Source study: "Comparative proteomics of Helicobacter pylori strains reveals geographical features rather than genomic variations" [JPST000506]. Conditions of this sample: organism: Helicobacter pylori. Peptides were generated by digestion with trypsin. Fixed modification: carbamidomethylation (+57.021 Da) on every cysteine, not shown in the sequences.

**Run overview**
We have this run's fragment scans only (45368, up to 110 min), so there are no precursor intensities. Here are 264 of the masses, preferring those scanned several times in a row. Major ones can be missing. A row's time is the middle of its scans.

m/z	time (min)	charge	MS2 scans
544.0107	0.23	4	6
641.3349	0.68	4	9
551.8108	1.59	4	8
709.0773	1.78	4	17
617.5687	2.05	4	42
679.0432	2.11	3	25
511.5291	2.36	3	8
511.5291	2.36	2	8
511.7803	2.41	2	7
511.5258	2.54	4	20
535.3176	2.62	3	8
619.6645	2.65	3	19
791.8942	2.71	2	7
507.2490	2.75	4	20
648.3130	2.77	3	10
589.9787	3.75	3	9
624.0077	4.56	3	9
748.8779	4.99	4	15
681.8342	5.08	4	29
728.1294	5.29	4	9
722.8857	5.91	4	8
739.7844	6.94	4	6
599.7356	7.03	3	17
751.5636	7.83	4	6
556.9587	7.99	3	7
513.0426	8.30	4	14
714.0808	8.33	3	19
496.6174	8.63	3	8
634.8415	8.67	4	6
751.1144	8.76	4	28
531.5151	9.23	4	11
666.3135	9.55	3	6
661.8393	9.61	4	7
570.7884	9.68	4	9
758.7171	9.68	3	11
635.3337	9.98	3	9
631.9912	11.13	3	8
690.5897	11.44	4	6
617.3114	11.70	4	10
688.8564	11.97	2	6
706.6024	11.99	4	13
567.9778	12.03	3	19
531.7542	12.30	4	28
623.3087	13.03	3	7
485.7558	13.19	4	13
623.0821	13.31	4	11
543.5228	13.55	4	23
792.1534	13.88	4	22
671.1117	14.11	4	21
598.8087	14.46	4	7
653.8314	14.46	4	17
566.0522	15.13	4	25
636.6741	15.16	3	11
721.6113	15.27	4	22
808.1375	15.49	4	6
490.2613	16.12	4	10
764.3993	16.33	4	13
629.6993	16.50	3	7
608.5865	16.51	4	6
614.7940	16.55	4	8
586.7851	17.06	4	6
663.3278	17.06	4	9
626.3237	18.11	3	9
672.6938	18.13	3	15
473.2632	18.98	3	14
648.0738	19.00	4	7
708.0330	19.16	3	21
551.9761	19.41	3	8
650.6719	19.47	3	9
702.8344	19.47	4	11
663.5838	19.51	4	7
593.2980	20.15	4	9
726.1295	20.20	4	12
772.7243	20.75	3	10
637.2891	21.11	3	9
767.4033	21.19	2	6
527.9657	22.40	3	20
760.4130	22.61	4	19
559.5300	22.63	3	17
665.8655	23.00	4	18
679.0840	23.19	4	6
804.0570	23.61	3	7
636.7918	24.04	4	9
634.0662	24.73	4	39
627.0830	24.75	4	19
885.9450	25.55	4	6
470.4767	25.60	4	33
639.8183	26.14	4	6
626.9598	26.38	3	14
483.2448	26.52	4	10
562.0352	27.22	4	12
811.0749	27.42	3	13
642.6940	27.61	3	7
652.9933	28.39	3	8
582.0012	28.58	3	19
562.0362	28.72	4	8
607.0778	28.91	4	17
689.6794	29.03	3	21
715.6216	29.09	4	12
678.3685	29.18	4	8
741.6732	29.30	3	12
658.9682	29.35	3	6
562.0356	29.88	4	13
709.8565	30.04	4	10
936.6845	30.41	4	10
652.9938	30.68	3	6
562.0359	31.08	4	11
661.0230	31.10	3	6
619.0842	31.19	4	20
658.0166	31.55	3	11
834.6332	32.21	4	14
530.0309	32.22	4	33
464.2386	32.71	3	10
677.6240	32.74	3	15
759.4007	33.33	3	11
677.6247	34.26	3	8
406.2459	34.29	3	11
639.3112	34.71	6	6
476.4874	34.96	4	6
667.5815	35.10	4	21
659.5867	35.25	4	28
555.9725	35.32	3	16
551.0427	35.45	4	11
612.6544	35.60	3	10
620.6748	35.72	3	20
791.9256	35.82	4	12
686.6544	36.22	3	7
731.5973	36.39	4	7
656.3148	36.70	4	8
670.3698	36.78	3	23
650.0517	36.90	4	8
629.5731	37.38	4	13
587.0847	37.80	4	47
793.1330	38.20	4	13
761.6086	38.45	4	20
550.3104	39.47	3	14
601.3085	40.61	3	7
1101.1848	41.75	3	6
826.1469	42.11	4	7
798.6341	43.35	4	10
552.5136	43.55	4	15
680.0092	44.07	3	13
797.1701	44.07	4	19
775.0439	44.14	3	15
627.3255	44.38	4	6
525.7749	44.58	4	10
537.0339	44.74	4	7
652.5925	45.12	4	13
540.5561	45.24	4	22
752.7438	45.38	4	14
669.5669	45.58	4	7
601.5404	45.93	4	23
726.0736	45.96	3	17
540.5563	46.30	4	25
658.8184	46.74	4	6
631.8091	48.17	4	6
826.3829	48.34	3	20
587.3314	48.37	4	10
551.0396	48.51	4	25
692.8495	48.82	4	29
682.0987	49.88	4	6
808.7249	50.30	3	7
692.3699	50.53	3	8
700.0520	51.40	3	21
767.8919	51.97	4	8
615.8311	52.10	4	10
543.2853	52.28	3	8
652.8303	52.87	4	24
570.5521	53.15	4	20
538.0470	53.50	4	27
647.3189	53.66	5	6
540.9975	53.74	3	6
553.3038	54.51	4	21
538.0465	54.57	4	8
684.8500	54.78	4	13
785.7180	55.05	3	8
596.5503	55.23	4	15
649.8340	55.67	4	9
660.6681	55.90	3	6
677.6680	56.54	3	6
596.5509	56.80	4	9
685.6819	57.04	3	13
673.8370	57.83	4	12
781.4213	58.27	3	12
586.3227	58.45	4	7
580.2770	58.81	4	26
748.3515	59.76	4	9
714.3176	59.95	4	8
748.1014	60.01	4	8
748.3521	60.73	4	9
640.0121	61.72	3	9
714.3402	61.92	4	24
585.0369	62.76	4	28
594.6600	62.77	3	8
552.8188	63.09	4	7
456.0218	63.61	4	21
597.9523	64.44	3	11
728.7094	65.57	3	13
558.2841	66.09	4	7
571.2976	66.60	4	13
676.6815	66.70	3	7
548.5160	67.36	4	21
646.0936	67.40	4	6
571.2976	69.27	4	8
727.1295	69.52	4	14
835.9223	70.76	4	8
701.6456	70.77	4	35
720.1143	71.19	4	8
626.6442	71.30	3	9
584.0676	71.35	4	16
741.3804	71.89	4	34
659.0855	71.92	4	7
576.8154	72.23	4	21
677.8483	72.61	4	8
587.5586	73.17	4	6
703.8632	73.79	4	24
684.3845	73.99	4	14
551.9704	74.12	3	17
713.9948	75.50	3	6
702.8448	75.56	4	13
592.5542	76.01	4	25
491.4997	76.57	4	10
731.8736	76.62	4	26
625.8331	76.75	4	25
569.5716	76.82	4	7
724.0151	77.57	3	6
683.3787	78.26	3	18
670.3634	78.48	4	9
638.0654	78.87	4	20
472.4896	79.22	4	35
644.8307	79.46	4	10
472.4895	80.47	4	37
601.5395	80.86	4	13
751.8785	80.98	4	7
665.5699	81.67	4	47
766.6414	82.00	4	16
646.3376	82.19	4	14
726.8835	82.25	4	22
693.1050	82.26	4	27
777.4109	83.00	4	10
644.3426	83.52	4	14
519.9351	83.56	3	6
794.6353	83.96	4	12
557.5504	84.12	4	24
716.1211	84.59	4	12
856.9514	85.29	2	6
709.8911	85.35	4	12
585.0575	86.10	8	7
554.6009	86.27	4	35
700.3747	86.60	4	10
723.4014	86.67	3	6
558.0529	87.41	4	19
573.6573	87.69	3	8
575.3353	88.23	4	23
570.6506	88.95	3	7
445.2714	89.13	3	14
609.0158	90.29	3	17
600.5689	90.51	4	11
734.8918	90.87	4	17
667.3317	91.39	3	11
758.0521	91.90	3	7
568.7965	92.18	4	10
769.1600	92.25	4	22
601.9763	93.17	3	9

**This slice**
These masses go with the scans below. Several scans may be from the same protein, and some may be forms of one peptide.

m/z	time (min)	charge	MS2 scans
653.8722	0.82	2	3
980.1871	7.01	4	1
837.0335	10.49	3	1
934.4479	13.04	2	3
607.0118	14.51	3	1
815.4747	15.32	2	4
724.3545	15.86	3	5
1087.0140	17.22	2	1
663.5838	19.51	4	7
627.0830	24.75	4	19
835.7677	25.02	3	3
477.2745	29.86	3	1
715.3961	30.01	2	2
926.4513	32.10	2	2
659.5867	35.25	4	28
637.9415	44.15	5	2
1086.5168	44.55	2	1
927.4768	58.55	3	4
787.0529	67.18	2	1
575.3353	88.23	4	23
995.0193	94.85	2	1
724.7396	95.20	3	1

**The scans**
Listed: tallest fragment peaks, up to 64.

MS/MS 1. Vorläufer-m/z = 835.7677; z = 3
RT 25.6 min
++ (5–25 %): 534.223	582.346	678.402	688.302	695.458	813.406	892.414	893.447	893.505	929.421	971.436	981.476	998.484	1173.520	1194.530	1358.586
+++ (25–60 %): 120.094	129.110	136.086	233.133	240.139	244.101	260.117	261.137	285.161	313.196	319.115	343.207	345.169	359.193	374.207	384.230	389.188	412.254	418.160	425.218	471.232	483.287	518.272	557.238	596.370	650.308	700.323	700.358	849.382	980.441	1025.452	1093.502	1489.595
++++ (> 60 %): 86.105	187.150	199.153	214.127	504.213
Best hit: VVVNVALPYQDLTIMQACLETK, 0.90
From: a variant or close relative of Saccharopine dehydrogenase family protein (F7218_02925, A0A0M0MVJ3)
Labelled peaks: {"y5": 650.308, "y7": 849.382, "y7²⁺": 425.218, "y8": 980.441, "y9": 1093.502, "y10": 1194.530, "b4": 412.254, "b6": 582.346, "b7": 695.458, "y3-H2O": 359.193, "b7-NH3": 678.402}

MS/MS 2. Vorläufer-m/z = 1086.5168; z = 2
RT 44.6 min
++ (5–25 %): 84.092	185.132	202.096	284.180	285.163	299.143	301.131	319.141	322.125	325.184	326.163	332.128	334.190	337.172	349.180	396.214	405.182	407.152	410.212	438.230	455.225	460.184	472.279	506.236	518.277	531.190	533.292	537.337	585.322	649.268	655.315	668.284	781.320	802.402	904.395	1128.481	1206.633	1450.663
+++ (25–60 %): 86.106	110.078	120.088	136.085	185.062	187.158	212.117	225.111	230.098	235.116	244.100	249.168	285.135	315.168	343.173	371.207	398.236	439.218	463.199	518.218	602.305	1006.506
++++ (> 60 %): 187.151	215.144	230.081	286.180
Best hit: NN(+0.98)LYGMIFGLNSFDITSHK, 0.65; else N(+0.98)NLYGMIFGLNSFDITSHK, 0.15; else something unlisted, 0.20
The site of the modification is ambiguous.
From: Hemolysin (F7218_05725, A0A1Q2RUL0), if the peptide is right
Labelled peaks under the best match: {"y2": 284.180, "y3": 371.207, "y4": 472.279, "y5": 585.322, "b2": 230.081, "b3": 343.173, "b4": 506.236, "y4-NH3": 455.225, "a3": 315.168}

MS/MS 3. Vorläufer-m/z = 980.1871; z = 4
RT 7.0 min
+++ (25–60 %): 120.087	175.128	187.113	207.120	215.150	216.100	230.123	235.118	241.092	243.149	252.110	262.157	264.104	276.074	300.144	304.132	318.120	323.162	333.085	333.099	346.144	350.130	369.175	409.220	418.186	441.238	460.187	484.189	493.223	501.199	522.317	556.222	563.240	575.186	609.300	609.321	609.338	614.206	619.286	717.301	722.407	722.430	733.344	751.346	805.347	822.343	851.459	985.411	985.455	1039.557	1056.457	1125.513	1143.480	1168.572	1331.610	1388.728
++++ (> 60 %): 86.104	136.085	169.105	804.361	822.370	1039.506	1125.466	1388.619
Best hit: ELQEHNAYASVASGVPAMCDGITQGYEGMELSLFSR, 0.90
From: a variant or close relative of Phosphogluconate dehydratase (edd, P56111)
Labelled peaks: {"y2": 262.157, "y3": 409.220, "y4": 522.317, "y5": 609.338, "y6": 722.430, "y7": 851.459, "y9": 1039.506, "y10": 1168.572, "y11": 1331.610, "y12": 1388.619, "b6": 751.346, "b7": 822.370, "b8": 985.455, "b8²⁺": 493.223, "b9": 1056.457, "b10": 1143.480, "b5-H2O": 619.286, "b6-H2O": 733.344, "b7-H2O": 804.361, "b7-NH3": 805.347, "b10-H2O": 1125.513, "b10-H2O²⁺": 563.240, "internal-ASG": 216.100, "internal-CDG": 333.085, "internal-GYE": 350.130}

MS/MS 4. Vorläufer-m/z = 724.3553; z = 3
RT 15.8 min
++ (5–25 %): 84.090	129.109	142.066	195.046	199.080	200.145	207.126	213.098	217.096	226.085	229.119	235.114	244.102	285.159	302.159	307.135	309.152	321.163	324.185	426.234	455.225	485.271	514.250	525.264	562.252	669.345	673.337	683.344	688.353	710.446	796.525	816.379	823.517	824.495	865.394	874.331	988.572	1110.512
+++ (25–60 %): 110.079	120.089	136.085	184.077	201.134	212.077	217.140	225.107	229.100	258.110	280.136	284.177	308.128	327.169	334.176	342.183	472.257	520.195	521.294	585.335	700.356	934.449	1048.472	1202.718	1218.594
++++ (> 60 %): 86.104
Best hit: NNLYGMIFGLNSFDITSHK, 0.99
From: Hemolysin (F7218_05725, A0A1Q2RUL0)
Labelled peaks: {"y2": 284.177, "y4": 472.257, "y5": 585.335, "y6": 700.356, "y8": 934.449, "y9": 1048.472, "y11": 1218.594, "y12²⁺": 683.344, "b2": 229.100, "b3": 342.183, "b5": 562.252, "y4-NH3": 455.225, "internal-GLN": 285.159, "internal-LYG": 334.176}

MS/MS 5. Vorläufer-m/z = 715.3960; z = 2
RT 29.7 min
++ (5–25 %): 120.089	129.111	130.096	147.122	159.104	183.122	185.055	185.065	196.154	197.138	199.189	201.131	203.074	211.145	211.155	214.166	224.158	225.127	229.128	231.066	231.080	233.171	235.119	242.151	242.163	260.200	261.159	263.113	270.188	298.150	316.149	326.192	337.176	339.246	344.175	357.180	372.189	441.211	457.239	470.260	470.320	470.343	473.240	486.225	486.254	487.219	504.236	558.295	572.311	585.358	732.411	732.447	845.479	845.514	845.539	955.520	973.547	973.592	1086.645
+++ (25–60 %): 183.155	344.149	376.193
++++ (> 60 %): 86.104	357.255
Best hit: DDIIQIFDLPLK, 0.99
From: DnaJ domain-containing protein (HG562_02360, A0AAE7P6F6)
Labelled peaks: {"y2": 260.200, "y3": 357.255, "y4": 470.343, "y5": 585.358, "y6": 732.411, "y7": 845.514, "y8": 973.592, "y9": 1086.645, "b2": 231.066, "b3": 344.149, "b4": 457.239, "b7": 845.479, "y3-H2O": 339.246, "a2": 203.074, "a3": 316.149, "internal-IFD": 376.193, "internal-DIIQ": 470.260, "internal-FDLP": 473.240}

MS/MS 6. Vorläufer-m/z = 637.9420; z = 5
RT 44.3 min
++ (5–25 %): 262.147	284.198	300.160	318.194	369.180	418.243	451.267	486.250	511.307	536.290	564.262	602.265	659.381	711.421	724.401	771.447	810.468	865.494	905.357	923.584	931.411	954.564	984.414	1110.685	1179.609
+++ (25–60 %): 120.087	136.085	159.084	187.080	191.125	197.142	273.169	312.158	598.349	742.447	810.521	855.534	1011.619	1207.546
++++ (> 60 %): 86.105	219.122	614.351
Best hit: not identified

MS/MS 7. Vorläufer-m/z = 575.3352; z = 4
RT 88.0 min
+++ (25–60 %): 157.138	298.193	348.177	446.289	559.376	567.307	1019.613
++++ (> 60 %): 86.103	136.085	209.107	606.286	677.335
Best hit: AHQSLSAIPLSSSLYAIISVLK, 0.40; else AHQSLSAIPISSSLYAIISVLK, 0.20; else something unlisted, 0.40
Mass alone cannot separate the I and L versions.
From: a variant or close relative of 50S ribosomal protein L22 (HK440_03265, A0AAE7DU84), if the peptide is right
Labelled peaks under the best match: {"y4": 446.289, "y5": 559.376, "y9": 1019.613, "b2": 209.107, "b7²⁺": 348.177, "b6-H2O": 606.286, "b7-H2O": 677.335}

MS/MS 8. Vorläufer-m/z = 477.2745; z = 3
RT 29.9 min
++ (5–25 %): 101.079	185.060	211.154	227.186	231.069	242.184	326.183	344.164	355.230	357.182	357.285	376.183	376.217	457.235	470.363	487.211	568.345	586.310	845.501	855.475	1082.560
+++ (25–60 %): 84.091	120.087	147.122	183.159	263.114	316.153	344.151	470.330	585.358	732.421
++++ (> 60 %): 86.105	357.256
The same neutral mass as scan 5, in a different charge state and at about the same time. The peaks in common include that scan's b2, b3, b4, y3, y5, y6 and y7.
Best hit: DDIIQIFDLPLK, 0.99
From: DnaJ domain-containing protein (HG562_02360, A0AAE7P6F6)
Labelled peaks: {"y3": 357.256, "y4": 470.330, "y5": 585.358, "y6": 732.421, "y7": 845.501, "b2": 231.069, "b3": 344.151, "b4": 457.235, "y2-H2O": 242.184, "y5-NH3": 568.345, "a3": 316.153, "internal-IIQ": 355.230, "internal-IFD": 376.183}

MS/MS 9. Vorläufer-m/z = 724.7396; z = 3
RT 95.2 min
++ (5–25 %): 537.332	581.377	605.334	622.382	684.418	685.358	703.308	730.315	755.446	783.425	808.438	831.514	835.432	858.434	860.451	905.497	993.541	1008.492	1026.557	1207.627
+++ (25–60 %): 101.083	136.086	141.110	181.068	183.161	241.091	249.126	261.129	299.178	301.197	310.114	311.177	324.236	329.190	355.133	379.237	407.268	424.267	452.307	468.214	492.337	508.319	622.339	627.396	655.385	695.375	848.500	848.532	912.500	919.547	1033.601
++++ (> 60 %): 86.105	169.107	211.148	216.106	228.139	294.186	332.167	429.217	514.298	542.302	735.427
Best hit: PAYPLLQENLNALLNTLFK, 0.99
From: Polyprenyl synthetase family protein (C2842_04750, A0AAC8N0N9)
Labelled peaks: {"y2": 294.186, "y3": 407.268, "y4": 508.319, "y5": 622.339, "y6": 735.427, "y7": 848.532, "y8": 919.547, "y9": 1033.601, "y12²⁺": 695.375, "b3": 332.167, "b4": 429.217, "b5": 542.302, "b6": 655.385, "b7": 783.425, "b8": 912.500, "b9": 1026.557, "y5-NH3": 605.334, "y7-NH3": 831.514, "y17-H2O²⁺": 993.541, "b9-H2O": 1008.492, "a5": 514.298, "a6": 627.396, "a7": 755.446, "internal-LNA": 299.178, "internal-LNT-H2O": 311.177, "internal-PLL": 324.236, "internal-LNT": 329.190}

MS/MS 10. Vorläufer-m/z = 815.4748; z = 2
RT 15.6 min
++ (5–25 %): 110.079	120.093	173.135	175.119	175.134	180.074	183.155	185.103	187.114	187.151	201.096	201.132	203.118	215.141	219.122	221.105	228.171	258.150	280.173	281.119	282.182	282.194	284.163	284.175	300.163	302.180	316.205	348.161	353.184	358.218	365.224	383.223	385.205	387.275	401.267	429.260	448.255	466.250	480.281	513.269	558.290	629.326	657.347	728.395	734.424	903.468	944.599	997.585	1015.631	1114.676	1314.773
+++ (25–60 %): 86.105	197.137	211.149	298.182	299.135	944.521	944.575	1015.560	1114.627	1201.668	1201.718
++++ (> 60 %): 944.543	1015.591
Best hit: ITTLSVAPLFAEVIR, 0.99
From: a variant or close relative of Ribose-phosphate pyrophosphokinase (prs, A0A1Q2PNK4)
Labelled peaks: {"y1": 175.119, "y3": 387.275, "y6": 734.424, "y8": 944.543, "y9": 1015.591, "y10": 1114.676, "y11": 1201.718, "y12": 1314.773, "b2": 215.141, "b4": 429.260, "b11": 1114.627, "y9-H2O": 997.585, "b3-H2O": 298.182, "a2": 187.151, "internal-SVA": 258.150, "internal-APL": 282.182, "internal-PLF": 358.218, "internal-PLFAE": 558.290}

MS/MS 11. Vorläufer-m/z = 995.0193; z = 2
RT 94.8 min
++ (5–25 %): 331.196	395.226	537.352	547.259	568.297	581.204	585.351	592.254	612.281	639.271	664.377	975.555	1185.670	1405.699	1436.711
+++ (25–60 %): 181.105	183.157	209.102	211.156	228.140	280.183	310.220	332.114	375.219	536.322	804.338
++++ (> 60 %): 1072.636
Best hit: EPVSEDFLPLVVQFLEK, 0.90
From: Polyribonucleotide nucleotidyltransferase (pnp, A0ABD7CDW2)
Labelled peaks: {"y4": 536.322, "y5": 664.377, "y8": 975.555, "y9": 1072.636, "b7": 804.338, "b6-H2O": 639.271, "b13-NH3": 1436.711}

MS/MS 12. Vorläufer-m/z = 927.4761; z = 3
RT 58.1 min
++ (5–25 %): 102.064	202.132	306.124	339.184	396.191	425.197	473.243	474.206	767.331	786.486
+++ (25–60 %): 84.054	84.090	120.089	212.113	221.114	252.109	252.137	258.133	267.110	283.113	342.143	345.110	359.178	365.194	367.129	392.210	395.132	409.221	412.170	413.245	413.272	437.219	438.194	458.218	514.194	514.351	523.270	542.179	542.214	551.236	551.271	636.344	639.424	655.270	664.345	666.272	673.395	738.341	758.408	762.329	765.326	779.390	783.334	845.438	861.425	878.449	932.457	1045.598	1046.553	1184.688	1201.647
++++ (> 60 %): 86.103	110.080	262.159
Best hit: DAINHSLNMDILRPVSEPFAANGGLK via the M+1 peak, 0.45; else DAINHSLNMDILRPVSEPFAAN(+0.98)GGLK, 0.15; else FSSTQSELDIVLGGGIAKGGLYLVGGSPG via the M+1 peak, 0.10; else something unlisted, 0.30
From: a variant or close relative of Phosphogluconate dehydratase (edd, P56111), if the peptide is right
Labelled peaks under the best match: {"b5": 551.271, "b15²⁺": 845.438, "b4-H2O": 396.191, "a5": 523.270}

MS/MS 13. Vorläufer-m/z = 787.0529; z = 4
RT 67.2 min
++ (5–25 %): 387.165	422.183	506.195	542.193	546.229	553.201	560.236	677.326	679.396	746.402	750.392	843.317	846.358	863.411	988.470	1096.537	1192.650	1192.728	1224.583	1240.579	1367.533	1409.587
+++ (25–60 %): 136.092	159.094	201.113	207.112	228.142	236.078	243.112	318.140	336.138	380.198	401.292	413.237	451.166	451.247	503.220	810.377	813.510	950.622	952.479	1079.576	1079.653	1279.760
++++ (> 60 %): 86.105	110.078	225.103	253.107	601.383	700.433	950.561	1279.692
Best hit: not identified

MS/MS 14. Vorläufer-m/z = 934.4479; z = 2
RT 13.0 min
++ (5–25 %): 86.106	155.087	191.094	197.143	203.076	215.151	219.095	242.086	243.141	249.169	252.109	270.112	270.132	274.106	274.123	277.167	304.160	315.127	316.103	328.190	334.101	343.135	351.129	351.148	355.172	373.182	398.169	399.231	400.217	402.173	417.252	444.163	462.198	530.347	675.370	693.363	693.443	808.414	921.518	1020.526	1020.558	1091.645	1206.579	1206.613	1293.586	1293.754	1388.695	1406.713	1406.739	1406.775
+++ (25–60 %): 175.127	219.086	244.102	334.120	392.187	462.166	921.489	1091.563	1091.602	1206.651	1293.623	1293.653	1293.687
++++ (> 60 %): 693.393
Best hit: M(+15.99)ADQISDAVLDYIIER, 0.99
From: S-adenosylmethionine synthase (metK, P56460)
Labelled peaks: {"y2": 304.160, "y3": 417.252, "y4": 530.347, "y5": 693.393, "y6": 808.414, "y7": 921.518, "y8": 1020.558, "y9": 1091.602, "y10": 1206.651, "y11": 1293.653, "y12": 1406.739, "b2": 219.086, "b3": 334.101, "b4": 462.166, "y3-H2O": 399.231, "y3-NH3": 400.217, "y5-H2O": 675.370, "y12-H2O": 1388.695, "b3-CH4SO": 270.112, "b3-H2O": 316.103, "b4-CH4SO": 398.169, "b4-H2O": 444.163, "internal-SDA": 274.106, "internal-ADQ": 315.127, "internal-VLD": 328.190}

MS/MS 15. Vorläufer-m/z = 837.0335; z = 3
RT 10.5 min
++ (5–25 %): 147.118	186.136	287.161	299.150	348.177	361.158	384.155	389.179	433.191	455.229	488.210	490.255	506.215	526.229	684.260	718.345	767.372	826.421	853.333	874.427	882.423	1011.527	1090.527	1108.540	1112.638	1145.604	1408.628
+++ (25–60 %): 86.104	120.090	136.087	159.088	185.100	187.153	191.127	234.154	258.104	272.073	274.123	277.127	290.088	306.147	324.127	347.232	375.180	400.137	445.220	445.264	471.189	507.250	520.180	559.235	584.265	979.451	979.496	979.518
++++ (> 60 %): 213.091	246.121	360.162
Best hit: TGSMFAFEQCEIEPDFLCLSK, 0.90
From: Adenosylmethionine-8-amino-7-oxononanoate aminotransferase (bioA, A0ABD7CDP1)
Labelled peaks: {"y1": 147.118, "y2": 234.154, "y3": 347.232, "y4": 507.250, "y7": 882.423, "y8": 979.496, "y8²⁺": 490.255, "y9": 1108.540, "y9-H2O": 1090.527, "b5-H2O": 506.215, "b8-H2O": 853.333}

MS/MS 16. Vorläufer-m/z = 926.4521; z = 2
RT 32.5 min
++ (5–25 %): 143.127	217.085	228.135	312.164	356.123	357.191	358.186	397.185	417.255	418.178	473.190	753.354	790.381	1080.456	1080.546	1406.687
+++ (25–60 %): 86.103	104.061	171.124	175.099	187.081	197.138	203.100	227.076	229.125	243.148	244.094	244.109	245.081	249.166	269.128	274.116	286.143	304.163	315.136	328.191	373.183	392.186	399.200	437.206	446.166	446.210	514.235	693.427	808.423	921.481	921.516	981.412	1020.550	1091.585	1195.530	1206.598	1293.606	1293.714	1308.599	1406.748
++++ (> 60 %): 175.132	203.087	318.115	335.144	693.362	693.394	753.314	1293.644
Against scan 14, this peptide measures about 15.99 Da lighter. Recurring here: that scan's y3, y5, y6, y7, y8, y9, y11 and y12. Moved by the same mass: that scan's b3 to 318.115, b4 to 446.166.
Best hit: MADQISDAVLDYIIER, 0.99
From: S-adenosylmethionine synthase (metK, P56460)
Labelled peaks: {"y2": 304.163, "y3": 417.255, "y5": 693.394, "y6": 808.423, "y7": 921.516, "y8": 1020.550, "y9": 1091.585, "y10": 1206.598, "y11": 1293.644, "y12": 1406.748, "b2": 203.087, "b3": 318.115, "b4": 446.166, "y2-H2O": 286.143, "y6-H2O": 790.381, "a4": 418.178, "internal-ADQ": 315.136, "internal-VLD": 328.191, "internal-LDY": 392.186}

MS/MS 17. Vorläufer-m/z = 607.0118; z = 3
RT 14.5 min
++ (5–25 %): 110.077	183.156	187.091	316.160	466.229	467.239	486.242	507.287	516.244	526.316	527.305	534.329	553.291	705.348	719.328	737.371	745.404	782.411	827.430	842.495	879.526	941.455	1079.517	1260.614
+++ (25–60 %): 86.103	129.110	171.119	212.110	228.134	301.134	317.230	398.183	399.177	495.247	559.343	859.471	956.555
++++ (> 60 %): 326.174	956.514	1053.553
Best hit: IGGVPLDLPPNWLEGLK via the M+1 peak, 0.90
From: NADH-quinone oxidoreductase subunit D (nuoD, Q9ZJW4)
Labelled peaks: {"y3": 317.230, "y5": 559.343, "y6": 745.404, "y7": 859.471, "y8": 956.514, "y9": 1053.553, "y9²⁺": 527.305, "b2": 171.119, "b3": 228.134, "internal-PLD": 326.174, "internal-PNW": 398.183, "internal-PPNWLE": 737.371}

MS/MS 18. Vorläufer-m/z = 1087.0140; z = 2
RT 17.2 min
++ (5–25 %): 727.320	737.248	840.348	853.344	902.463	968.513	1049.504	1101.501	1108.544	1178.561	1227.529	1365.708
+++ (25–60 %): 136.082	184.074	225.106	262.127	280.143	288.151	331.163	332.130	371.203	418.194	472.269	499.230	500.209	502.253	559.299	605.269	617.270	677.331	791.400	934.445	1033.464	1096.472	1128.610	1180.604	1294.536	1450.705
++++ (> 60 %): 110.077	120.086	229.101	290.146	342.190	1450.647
Best hit: NNLYGM(+15.99)VFGLNSFDITSHK, 0.90
From: a variant or close relative of Hemolysin (F7218_05725, A0A1Q2RUL0)
Labelled peaks: {"y3": 371.203, "y4": 472.269, "y8": 934.445, "y12": 1365.708, "b2": 229.101, "b3": 342.190, "b10-NH3": 1108.544, "imm. F": 120.086, "imm. Y": 136.082}

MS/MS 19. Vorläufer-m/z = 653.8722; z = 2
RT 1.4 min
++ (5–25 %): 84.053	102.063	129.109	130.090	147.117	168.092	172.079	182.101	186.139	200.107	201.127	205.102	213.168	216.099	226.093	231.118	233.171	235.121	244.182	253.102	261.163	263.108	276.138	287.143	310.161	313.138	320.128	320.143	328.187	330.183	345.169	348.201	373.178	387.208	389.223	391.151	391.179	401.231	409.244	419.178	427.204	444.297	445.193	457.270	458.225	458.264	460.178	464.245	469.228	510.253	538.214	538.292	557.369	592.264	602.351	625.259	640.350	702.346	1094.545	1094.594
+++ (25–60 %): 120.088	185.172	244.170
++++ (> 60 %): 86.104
Best hit: IVDFGAFLSLPK, 0.99
From: Polyribonucleotide nucleotidyltransferase (pnp, A0ABD7CDW2)
Labelled peaks: {"y1": 147.117, "y2": 244.170, "y4": 444.297, "y5": 557.369, "y10": 1094.594, "b2": 213.168, "b3": 328.187, "y1-NH3": 130.090, "b4-H2O": 457.270, "a2": 185.172}

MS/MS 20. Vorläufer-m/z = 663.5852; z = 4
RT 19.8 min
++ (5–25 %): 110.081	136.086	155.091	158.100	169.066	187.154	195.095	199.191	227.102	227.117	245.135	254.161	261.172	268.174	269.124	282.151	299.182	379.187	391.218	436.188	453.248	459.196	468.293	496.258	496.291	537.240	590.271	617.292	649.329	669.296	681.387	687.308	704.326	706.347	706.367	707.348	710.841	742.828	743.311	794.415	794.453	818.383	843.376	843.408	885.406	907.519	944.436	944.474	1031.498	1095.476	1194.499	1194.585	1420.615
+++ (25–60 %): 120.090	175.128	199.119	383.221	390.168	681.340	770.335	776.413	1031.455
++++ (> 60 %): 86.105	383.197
Best hit: QGLPGLDLIIFPEYSTHGIM(+15.99)YDR, 0.90
From: Aliphatic amidase (amiE, O25067)
Labelled peaks: {"y3²⁺": 227.102, "y6": 770.335, "y9": 1095.476, "y12²⁺": 742.828, "b3": 299.182, "b5": 453.248, "b7": 681.340, "b8": 794.453, "b9": 907.519, "y3-NH3": 436.188, "y5-CH4SO": 649.329, "y6-CH4SO": 706.347, "y7-CH4SO": 843.408, "y9-CH4SO": 1031.498, "b2-NH3": 169.066, "b3-NH3": 282.151, "b4-NH3": 379.187, "b8-H2O": 776.413}

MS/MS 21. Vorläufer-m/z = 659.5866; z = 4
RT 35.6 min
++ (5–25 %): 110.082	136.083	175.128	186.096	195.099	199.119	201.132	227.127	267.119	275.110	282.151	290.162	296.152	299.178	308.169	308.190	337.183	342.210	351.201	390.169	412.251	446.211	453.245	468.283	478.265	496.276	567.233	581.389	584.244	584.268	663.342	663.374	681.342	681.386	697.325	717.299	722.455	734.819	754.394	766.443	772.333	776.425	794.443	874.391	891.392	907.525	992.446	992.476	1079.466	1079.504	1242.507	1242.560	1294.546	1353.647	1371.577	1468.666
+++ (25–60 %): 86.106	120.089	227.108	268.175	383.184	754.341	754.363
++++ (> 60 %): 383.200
Relative to scan 20, the neutral mass is about 15.99 Da lighter. Recurring here: scan 20's b3, b5, b7, b8, b9 and y3²⁺. Moved by the same mass, divided by the ion's charge: scan 20's y9 to 1079.504, y12²⁺ to 734.819.
Best hit: QGLPGLDLIIFPEYSTHGIMYDR, 0.99
From: Aliphatic amidase (amiE, O25067)
Labelled peaks: {"y3²⁺": 227.108, "y4": 584.244, "y5": 697.325, "y6": 754.363, "y7": 891.392, "y7²⁺": 446.211, "y8": 992.476, "y9": 1079.504, "y10": 1242.560, "y11": 1371.577, "y12": 1468.666, "y12²⁺": 734.819, "b3": 299.178, "b5": 453.245, "b7": 681.342, "b8": 794.443, "b9": 907.525, "y4-NH3": 567.233, "y7-NH3": 874.391, "b3-NH3": 282.151, "b7-H2O": 663.342, "b8-H2O": 776.425, "a8": 766.443, "internal-HGI": 308.169, "internal-PEY": 390.169, "internal-PGLDL": 496.276}

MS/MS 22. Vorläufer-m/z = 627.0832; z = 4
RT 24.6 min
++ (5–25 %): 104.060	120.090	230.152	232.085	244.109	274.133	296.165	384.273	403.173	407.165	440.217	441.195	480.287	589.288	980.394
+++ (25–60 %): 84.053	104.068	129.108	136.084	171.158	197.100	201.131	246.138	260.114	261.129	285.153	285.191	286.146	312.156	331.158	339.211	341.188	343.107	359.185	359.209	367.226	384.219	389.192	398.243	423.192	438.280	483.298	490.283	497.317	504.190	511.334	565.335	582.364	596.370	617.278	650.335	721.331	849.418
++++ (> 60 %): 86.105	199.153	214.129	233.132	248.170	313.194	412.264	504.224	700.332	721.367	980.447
Best hit: VVVNVALPYQDLTIMQACLETK, 0.90
From: a variant or close relative of Saccharopine dehydrogenase family protein (F7218_02925, A0A0M0MVJ3)
Labelled peaks: {"y2": 248.170, "y4": 490.283, "y5": 650.335, "y6": 721.367, "y7": 849.418, "y8": 980.447, "b2": 199.153, "b4": 412.264, "b5": 511.334, "b6": 582.364, "y1-H2O": 129.108, "y2-H2O": 230.152, "y3-H2O": 359.185, "y10-NH3²⁺": 589.288, "b6-NH3": 565.335, "a2": 171.158, "a4": 384.273, "internal-VVN": 313.194, "internal-PYQ": 389.192, "internal-NVAL": 398.243, "internal-CLE": 403.173, "internal-YQD": 407.165, "internal-PYQD": 504.224}

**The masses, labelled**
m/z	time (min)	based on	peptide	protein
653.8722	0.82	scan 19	IVDFGAFLSLPK	pnp
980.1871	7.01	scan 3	ELQEHNAYASVASGVPAMCDGITQGYEGMELSLFSR	a variant or close relative of edd
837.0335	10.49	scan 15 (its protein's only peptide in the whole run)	TGSMFAFEQCEIEPDFLCLSK	bioA (rests on one peptide)
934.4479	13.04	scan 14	M(+15.99)ADQISDAVLDYIIER	metK
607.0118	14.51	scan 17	IGGVPLDLPPNWLEGLK via the M+1 peak	nuoD
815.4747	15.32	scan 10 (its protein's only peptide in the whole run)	ITTLSVAPLFAEVIR	a variant or close relative of prs (rests on one peptide)
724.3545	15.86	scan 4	NNLYGMIFGLNSFDITSHK	Hemolysin (A0A1Q2RUL0)
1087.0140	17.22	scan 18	NNLYGM(+15.99)VFGLNSFDITSHK	a variant or close relative of Hemolysin (A0A1Q2RUL0)
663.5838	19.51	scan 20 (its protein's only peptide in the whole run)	QGLPGLDLIIFPEYSTHGIM(+15.99)YDR	amiE (rests on one peptide)
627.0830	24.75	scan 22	VVVNVALPYQDLTIMQACLETK	a variant or close relative of Saccharopine dehydrogenase family protein (A0A0M0MVJ3)
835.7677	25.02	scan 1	VVVNVALPYQDLTIMQACLETK	a variant or close relative of Saccharopine dehydrogenase family protein (A0A0M0MVJ3)
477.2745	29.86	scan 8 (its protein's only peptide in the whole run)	DDIIQIFDLPLK	DnaJ domain-containing protein (A0AAE7P6F6) (rests on one peptide)
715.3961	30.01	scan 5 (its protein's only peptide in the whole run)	DDIIQIFDLPLK	DnaJ domain-containing protein (A0AAE7P6F6) (rests on one peptide)
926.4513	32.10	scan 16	MADQISDAVLDYIIER	metK
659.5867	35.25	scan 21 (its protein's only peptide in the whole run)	QGLPGLDLIIFPEYSTHGIMYDR	amiE (rests on one peptide)
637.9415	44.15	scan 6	no label	-
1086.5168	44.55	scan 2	NN(+0.98)LYGMIFGLNSFDITSHK (uncertain)	Hemolysin (A0A1Q2RUL0), if the peptide is right
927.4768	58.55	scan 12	DAINHSLNMDILRPVSEPFAANGGLK via the M+1 peak (only a guess)	a variant or close relative of edd, if the peptide is right
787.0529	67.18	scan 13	no label	-
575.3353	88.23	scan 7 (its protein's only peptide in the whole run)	AHQSLSAIPLSSSLYAIISVLK (only a guess)	a variant or close relative of 50S ribosomal protein L22 (A0AAE7DU84), if the peptide is right (rests on one peptide)
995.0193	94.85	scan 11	EPVSEDFLPLVVQFLEK	pnp
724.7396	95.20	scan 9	PAYPLLQENLNALLNTLFK	Polyprenyl synthetase family protein (A0AAC8N0N9)

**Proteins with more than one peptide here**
- Scans 4 and 18: 2 peptides of Hemolysin (F7218_05725, A0A1Q2RUL0) or of its close relatives. Scan 2 may belong here too.
- Scans 11 and 19: 2 peptides of Polyribonucleotide nucleotidyltransferase (pnp, A0ABD7CDW2). These scans cover residues 46-62 and 636-647 of its 688 residues.